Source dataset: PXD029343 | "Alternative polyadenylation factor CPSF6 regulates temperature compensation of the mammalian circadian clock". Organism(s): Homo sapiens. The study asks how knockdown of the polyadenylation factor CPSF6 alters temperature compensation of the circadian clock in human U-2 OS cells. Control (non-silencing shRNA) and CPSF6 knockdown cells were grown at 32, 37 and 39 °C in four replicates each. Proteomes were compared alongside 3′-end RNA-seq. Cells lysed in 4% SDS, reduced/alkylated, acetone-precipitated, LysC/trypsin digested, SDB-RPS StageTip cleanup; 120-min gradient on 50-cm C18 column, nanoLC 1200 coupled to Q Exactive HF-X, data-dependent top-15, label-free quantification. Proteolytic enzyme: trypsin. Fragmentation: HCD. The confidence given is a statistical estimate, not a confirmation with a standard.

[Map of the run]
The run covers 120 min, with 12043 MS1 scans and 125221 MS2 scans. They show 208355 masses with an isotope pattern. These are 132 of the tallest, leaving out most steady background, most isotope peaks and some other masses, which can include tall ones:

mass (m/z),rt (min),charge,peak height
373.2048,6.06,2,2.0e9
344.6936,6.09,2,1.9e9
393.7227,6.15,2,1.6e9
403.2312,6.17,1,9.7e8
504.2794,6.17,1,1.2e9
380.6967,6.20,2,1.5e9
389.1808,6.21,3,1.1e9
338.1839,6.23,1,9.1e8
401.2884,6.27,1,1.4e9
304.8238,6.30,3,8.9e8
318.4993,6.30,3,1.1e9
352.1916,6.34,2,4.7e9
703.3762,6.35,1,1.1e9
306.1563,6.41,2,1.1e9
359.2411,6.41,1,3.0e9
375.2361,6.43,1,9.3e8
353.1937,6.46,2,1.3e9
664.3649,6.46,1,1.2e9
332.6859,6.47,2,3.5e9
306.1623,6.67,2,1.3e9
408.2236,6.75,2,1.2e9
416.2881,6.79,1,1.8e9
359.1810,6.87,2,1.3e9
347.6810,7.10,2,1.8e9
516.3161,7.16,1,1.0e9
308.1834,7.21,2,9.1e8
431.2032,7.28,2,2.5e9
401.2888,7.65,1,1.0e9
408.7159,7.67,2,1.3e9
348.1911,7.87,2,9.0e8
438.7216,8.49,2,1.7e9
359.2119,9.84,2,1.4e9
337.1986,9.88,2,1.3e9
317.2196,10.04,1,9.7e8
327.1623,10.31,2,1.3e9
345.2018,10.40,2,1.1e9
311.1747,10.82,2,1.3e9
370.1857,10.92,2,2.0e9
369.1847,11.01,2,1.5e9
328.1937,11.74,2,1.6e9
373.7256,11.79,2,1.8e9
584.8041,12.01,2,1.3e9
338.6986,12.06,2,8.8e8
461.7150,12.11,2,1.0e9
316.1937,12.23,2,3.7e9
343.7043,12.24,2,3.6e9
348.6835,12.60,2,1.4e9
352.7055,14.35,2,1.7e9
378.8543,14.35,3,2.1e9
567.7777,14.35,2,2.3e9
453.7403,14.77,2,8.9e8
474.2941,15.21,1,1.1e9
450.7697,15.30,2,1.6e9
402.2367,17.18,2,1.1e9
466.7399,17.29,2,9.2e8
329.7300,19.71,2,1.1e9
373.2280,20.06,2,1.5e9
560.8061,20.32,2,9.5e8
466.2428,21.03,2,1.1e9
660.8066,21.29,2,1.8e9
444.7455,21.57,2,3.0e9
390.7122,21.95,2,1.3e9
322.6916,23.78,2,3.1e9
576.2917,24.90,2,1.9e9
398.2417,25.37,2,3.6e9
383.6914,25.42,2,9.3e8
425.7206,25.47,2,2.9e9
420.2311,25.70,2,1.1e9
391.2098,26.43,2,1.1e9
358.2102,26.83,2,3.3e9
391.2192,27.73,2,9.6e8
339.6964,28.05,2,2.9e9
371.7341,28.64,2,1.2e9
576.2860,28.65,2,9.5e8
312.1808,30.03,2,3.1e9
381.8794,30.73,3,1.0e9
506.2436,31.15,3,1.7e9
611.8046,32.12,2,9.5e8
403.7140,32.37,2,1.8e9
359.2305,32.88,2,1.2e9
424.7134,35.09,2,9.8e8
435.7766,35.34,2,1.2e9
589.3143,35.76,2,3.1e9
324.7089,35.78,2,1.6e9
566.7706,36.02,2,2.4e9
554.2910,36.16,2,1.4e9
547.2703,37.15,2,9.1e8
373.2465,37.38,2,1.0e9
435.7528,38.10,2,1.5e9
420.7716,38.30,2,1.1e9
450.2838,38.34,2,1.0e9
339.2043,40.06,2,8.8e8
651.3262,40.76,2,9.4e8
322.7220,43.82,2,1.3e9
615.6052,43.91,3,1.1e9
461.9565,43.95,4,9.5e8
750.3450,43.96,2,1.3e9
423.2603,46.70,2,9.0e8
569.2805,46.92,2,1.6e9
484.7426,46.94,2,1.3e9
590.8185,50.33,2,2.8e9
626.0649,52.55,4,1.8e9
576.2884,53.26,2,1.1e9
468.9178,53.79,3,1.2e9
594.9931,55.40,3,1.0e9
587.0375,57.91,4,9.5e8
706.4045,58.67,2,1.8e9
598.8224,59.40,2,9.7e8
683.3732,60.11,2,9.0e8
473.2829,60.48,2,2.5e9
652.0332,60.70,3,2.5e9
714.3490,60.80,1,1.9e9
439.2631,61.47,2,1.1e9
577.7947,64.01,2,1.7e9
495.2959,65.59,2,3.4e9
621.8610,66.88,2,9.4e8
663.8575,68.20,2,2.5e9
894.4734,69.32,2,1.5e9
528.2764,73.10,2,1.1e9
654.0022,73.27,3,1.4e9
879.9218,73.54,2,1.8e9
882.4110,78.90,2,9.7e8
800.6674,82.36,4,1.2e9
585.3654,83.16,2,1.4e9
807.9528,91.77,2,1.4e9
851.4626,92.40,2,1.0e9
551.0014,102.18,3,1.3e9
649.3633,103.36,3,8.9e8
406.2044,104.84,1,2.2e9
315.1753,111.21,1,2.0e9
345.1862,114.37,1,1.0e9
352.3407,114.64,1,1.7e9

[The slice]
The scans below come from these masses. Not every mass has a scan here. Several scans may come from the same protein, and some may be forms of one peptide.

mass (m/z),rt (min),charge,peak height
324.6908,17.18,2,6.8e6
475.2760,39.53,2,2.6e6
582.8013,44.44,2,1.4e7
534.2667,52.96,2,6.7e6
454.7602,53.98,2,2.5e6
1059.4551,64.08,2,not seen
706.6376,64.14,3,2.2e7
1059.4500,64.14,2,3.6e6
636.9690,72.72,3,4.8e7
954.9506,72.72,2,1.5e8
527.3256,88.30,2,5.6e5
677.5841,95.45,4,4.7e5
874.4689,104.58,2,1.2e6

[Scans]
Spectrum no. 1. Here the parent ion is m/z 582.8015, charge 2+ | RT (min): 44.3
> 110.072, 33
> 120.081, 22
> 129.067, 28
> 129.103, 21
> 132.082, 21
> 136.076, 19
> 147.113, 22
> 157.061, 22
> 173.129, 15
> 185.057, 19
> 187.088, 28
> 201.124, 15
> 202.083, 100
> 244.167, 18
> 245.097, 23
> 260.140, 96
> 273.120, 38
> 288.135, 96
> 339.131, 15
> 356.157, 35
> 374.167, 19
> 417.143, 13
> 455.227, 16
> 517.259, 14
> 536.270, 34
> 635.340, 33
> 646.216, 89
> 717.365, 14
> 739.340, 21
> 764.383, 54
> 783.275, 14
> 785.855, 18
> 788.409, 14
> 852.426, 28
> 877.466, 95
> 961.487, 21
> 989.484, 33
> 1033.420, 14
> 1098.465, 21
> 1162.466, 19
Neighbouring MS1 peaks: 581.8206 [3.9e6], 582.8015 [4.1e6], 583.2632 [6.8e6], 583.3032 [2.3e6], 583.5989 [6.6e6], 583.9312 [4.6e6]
Rank 1: TWIEVSGSSAK 0.99
From: Protein transport protein Sec61 subunit alpha isoform 1 (SEC61A1, P61619) (or a close relative)
Assigned peaks: y1+ = 147.113, y6+ = 536.270, y7+ = 635.340, y8+ = 764.383, y9+ = 877.466, b2+ = 288.135, y1-H2O+ = 129.103, y2-NH3+ = 201.124, a2+ = 260.140

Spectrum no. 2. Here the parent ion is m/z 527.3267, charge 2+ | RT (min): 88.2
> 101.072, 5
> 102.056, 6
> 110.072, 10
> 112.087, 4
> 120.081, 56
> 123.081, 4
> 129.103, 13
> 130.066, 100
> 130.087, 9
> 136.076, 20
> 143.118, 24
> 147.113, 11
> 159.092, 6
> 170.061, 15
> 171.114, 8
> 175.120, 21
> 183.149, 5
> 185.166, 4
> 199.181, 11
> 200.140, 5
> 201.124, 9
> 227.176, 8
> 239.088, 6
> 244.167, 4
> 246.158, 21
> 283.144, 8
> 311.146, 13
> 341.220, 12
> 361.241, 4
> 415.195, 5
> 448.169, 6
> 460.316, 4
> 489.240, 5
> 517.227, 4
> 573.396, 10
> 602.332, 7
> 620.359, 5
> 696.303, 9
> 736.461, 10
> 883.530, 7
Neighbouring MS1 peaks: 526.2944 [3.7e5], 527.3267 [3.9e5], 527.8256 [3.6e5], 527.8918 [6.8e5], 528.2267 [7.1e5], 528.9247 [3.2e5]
Rank 1: GLFYLVTIK 0.99
From: Methyltransferase HEMK2 (HEMK2, Q9Y5N5)
Assigned peaks: y1+ = 147.113, y3+ = 361.241, y4+ = 460.316, y5+ = 573.396, y6+ = 736.461, y7+ = 883.530, b2+ = 171.114, y1-H2O+ = 129.103, y1-NH3+ = 130.087, a2+ = 143.118, F immonium = 120.081, Y immonium = 136.076

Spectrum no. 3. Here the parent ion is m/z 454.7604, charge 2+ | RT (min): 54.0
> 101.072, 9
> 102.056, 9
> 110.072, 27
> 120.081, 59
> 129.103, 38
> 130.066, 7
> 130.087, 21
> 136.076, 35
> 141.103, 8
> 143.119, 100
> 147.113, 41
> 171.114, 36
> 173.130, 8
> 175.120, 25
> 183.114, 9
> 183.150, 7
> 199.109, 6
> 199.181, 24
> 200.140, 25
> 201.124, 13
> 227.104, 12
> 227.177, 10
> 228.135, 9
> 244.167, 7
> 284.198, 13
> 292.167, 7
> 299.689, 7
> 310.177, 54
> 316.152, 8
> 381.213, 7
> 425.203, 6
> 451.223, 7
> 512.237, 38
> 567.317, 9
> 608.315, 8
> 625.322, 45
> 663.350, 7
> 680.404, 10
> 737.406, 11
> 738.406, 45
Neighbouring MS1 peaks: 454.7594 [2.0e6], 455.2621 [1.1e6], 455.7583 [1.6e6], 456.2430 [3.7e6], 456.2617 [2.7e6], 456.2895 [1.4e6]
Rank 1: GLLLSDYK 0.99
From: Probable arginine--tRNA ligase, mitochondrial (RARS2, Q5T160)
Assigned peaks: y1+ = 147.113, y2+ = 310.177, y3+ = 425.203, y4+ = 512.237, y5+ = 625.322, y6+ = 738.406, b2+ = 171.114, b3+ = 284.198, y1-H2O+ = 129.103, y1-NH3+ = 130.087, y2-H2O+ = 292.167, a2+ = 143.119, int. LS-CO = 173.130, int. LS-H2O = 183.114, int. LL-CO = 199.181, int. LS = 201.124, int. LL = 227.177, int. LSD = 316.152, Y immonium = 136.076

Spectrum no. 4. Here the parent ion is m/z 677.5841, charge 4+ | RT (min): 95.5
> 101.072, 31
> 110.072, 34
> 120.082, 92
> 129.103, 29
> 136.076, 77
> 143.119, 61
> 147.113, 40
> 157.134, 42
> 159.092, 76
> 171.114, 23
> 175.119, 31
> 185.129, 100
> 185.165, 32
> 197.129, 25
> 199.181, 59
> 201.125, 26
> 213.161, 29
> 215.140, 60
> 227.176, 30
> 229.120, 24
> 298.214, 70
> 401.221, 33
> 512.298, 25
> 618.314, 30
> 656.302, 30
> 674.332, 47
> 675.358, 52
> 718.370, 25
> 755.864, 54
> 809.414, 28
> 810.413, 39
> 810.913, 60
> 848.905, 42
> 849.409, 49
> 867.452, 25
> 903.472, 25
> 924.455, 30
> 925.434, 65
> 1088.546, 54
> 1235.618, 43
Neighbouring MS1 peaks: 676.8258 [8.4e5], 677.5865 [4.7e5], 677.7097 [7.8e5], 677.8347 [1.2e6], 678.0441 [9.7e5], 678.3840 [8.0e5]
Rank 1: ELPQGTSGQLWYYGEHLFM[+15.9949]LHGK 0.60 or something else 0.40
From: Nucleolar protein 11 (NOL11, Q9H8H0), if the peptide is right
Assigned peaks: y1+ = 147.113, y11++ = 674.332, y12++ = 755.864, y13++ = 848.905, y1-H2O+ = 129.103, a2+ = 215.140, Q immonium = 101.072, H immonium = 110.072, F immonium = 120.082, Y immonium = 136.076, W immonium = 159.092, y13++ isotope = 849.409
Another precursor seems to contribute: LALIGQSLFGQEVYSHLR [z=3] - y1+ = 175.119, b2+ = 185.129, b3+ = 298.214, y4+ = 512.298, y5+ = 675.358, y7+ = 903.472, y9+ = 1088.546, y10+ = 1235.618

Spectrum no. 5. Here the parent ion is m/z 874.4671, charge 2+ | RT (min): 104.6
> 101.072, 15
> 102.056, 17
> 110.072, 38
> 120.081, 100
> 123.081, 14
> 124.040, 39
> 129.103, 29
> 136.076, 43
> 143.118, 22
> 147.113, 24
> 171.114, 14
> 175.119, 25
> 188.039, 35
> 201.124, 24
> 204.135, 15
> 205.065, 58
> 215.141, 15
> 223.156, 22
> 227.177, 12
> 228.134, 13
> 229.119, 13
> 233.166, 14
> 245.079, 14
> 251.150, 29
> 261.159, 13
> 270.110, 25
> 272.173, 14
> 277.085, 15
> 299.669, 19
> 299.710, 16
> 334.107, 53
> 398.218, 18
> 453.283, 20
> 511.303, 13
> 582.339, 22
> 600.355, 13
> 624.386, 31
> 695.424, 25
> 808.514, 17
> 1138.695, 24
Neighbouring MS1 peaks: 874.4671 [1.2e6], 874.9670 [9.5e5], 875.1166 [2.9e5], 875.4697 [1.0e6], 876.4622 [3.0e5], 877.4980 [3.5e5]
Rank 1: GM[+15.9949]EFEGAIIALFHLLA 0.60 or something else 0.40
From: Protein transport protein Sec61 subunit alpha isoform 1 (SEC61A1, P61619), if the peptide is right
Assigned peaks: y4+ = 453.283, y5+ = 600.355, y11+ = 1138.695, b2+ = 205.065, b3+ = 334.107, b3-CH4SO+ = 270.110, int. LFH = 398.218, int. LFHL = 511.303, E immonium = 102.056, H immonium = 110.072, F immonium = 120.081

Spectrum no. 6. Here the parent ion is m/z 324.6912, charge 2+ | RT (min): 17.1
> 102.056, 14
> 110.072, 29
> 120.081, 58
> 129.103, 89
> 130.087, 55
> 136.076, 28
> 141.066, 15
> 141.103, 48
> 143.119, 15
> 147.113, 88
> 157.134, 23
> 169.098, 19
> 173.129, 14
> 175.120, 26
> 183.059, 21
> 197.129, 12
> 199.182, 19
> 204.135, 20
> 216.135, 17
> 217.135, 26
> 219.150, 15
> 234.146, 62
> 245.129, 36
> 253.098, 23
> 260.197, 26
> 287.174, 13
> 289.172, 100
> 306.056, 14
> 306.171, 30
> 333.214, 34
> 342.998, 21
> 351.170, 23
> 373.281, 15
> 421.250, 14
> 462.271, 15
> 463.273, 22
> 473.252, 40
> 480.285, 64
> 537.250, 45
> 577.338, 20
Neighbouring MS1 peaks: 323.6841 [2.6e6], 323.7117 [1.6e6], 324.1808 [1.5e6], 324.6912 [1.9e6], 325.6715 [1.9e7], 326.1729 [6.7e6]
Rank 1: unknown

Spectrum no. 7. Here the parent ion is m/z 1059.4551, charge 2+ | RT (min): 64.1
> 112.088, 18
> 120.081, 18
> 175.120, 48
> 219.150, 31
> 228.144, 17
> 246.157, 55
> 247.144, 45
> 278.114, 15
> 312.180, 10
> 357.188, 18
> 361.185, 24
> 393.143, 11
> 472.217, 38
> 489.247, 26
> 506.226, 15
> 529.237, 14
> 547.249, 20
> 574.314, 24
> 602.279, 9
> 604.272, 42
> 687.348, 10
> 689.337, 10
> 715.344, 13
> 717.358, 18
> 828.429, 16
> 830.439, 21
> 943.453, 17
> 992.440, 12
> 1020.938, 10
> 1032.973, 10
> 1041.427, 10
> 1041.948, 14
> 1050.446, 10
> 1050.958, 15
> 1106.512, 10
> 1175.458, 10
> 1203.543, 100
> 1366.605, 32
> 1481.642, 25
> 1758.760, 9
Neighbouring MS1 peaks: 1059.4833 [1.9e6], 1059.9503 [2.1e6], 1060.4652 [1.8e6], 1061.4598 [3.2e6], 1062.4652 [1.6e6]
Rank 1: RAEDGSVIDYELIDQDAR with an iron(III) ion in place of three protons (+52.911 Da) (unlocalised) 0.90
From: Annexin A2 (ANXA2, P07355)
Assigned peaks: y1+ = 175.120, y2+ = 246.157, y3+ = 361.185, y4+ = 489.247, y5+ = 604.272, y6+ = 717.358, y7+ = 830.439, y9+ = 1175.458, b2+ = 228.144, b3+ = 357.188, b4+ = 472.217, b5+ = 529.237, b7+ = 715.344, b8+ = 828.429, b9+ = 943.453, b10+ = 1106.512, a7+ = 687.348, parent-H2O++ = 1050.446, parent-NH3++ = 1050.958, R-NH3 immonium = 112.088

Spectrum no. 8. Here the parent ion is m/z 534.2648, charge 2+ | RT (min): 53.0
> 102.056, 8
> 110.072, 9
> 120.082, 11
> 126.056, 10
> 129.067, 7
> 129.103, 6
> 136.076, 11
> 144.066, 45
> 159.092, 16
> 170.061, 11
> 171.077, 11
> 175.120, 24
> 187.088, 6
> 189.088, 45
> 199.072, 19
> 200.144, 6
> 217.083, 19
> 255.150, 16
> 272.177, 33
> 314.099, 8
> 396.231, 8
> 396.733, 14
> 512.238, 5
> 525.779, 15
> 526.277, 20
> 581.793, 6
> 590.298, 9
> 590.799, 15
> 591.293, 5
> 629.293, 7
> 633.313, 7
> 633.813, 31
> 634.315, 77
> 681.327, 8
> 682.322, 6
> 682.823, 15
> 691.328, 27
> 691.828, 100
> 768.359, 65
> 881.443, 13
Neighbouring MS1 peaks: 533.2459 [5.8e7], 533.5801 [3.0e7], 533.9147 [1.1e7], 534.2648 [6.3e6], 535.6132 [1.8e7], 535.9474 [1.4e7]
Rank 1: WISIM[+31.9898]TER 0.90
From: Annexin A2 (ANXA2, P07355) (or a close relative)
Assigned peaks: y1+ = 175.120, y5+ = 681.327, y6+ = 768.359, y7+ = 881.443, a2+ = 272.177, E immonium = 102.056, W immonium = 159.092

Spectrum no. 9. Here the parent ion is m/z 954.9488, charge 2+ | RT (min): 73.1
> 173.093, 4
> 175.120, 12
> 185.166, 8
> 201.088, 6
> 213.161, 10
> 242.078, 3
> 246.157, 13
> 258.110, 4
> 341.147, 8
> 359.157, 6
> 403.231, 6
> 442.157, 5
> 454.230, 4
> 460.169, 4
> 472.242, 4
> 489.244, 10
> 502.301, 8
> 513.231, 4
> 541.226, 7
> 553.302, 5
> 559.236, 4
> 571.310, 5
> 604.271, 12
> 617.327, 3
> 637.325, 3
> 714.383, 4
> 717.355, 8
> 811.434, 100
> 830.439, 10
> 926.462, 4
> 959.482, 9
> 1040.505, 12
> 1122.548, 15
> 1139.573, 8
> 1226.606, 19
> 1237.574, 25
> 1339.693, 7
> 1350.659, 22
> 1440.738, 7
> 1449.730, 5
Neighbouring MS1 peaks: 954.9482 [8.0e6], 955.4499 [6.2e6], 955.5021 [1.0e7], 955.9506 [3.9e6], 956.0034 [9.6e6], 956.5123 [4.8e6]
Compared with scan 7, this peptide measures about 209.01 Da lighter. Shared peaks include that scan's y1+, y2+, y4+, y5+, y6+ and y7+.
Rank 1: AEDGSVIDYELIDQDAR 0.99
From: Annexin A2 (ANXA2, P07355)
Assigned peaks: y1+ = 175.120, y2+ = 246.157, y4+ = 489.244, y5+ = 604.271, y6+ = 717.355, y7+ = 830.439, y8+ = 959.482, y9+ = 1122.548, y10+ = 1237.574, y11+ = 1350.659, y12+ = 1449.730, b2+ = 201.088, b5+ = 460.169, b6+ = 559.236, b5-H2O+ = 442.157, b6-H2O+ = 541.226, a2+ = 173.093, int. DGSV = 359.157
Another precursor seems to contribute: VLAGETLSVNDPPDVLDR [z=2] - b2+ = 213.161, y3+ = 403.231, y4+ = 502.301, b6+ = 571.310, y5+ = 617.327, y6+ = 714.383, y7+ = 811.434, y8+ = 926.462, y9+ = 1040.505, y10+ = 1139.573, y11+ = 1226.606, y12+ = 1339.693, y13+ = 1440.738

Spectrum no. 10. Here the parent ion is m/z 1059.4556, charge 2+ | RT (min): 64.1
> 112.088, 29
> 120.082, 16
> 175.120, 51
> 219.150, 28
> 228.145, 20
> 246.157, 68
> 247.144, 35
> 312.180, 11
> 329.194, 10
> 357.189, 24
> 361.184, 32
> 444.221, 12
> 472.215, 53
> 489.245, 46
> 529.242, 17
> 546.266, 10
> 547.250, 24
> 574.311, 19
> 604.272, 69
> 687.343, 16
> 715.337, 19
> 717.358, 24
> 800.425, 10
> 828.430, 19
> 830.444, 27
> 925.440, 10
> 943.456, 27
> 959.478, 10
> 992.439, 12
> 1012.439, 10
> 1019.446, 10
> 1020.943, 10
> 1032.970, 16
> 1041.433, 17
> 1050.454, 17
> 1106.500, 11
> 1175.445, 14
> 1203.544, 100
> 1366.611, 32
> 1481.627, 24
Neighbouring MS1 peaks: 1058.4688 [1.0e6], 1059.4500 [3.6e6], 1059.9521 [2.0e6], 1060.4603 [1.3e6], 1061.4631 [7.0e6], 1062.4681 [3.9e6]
Same precursor as scan 7 and at about the same time. Recurring here: that scan's y1+, y2+, y3+, y4+, y5+, y6+, y7+ and y9+.
Rank 1: RAEDGSVIDYELIDQDAR, carrying an iron(III) ion in place of three protons (+52.911 Da) at an undetermined site 0.90
From: Annexin A2 (ANXA2, P07355)
Assigned peaks: y1+ = 175.120, y2+ = 246.157, y3+ = 361.184, y4+ = 489.245, y5+ = 604.272, y6+ = 717.358, y7+ = 830.444, y9+ = 1175.445, b2+ = 228.145, b3+ = 357.189, b4+ = 472.215, b5+ = 529.242, b7+ = 715.337, b8+ = 828.430, b9+ = 943.456, b10+ = 1106.500, b9-H2O+ = 925.440, a3+ = 329.194, a4+ = 444.221, a7+ = 687.343, a8+ = 800.425, parent-H2O++ = 1050.454, R-NH3 immonium = 112.088

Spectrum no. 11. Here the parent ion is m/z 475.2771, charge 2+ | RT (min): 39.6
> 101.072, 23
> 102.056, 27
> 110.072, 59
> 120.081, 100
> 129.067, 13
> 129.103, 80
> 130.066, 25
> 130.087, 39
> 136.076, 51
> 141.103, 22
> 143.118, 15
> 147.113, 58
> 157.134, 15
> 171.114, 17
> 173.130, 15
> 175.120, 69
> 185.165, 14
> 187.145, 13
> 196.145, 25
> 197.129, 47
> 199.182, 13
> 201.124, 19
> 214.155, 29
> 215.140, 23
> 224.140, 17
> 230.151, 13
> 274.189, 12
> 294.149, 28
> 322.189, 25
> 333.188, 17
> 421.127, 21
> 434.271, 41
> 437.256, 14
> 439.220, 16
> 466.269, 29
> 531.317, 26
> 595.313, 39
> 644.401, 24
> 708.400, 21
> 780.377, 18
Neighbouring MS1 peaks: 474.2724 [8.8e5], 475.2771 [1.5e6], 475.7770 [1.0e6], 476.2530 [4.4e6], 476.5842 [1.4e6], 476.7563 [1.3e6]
Rank 1: QLLSTIM[+15.9949]K 0.99
From: Nucleolar protein 11 (NOL11, Q9H8H0)
Assigned peaks: y1+ = 147.113, y2+ = 294.149, y5+ = 595.313, y6+ = 708.400, y1-H2O+ = 129.103, y1-NH3+ = 130.087, y2-CH4SO+ = 230.151, y5-CH4SO+ = 531.317, y6-CH4SO+ = 644.401, b2-H2O+ = 224.140, a1+ = 101.072, a2+ = 214.155, parent-H2O++ = 466.269

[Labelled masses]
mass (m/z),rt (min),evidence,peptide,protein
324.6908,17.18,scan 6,unknown,-
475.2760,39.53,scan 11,QLLSTIM[+15.9949]K,NOL11
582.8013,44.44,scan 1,TWIEVSGSSAK,SEC61A1 (or a close relative)
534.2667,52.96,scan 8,WISIM[+31.9898]TER,ANXA2 (or a close relative)
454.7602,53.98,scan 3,GLLLSDYK,RARS2
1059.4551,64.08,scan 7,RAEDGSVIDYELIDQDAR + an iron(III) ion in place of three protons (+52.911 Da) (site open),ANXA2
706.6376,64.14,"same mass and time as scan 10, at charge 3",RAEDGSVIDYELIDQDAR + an iron(III) ion in place of three protons (+52.911 Da) (site open),ANXA2
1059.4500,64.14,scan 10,RAEDGSVIDYELIDQDAR with an iron(III) ion in place of three protons (+52.911 Da) (unlocalised),ANXA2
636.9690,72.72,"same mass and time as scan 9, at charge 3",AEDGSVIDYELIDQDAR,ANXA2
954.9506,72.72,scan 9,AEDGSVIDYELIDQDAR,ANXA2
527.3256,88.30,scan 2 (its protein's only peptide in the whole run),GLFYLVTIK,HEMK2 (rests on one peptide)
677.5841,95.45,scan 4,ELPQGTSGQLWYYGEHLFM[+15.9949]LHGK (uncertain),"NOL11, if the peptide is right"
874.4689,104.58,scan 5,GM[+15.9949]EFEGAIIALFHLLA (uncertain),"SEC61A1, if the peptide is right"

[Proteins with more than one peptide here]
- Scans 7, 8, 9 and 10: 3 peptides of Annexin A2 (ANXA2, P07355). These scans cover residues 179-196 and 213-220 of its 339 residues. 1 of the peptides could also come from a close relative.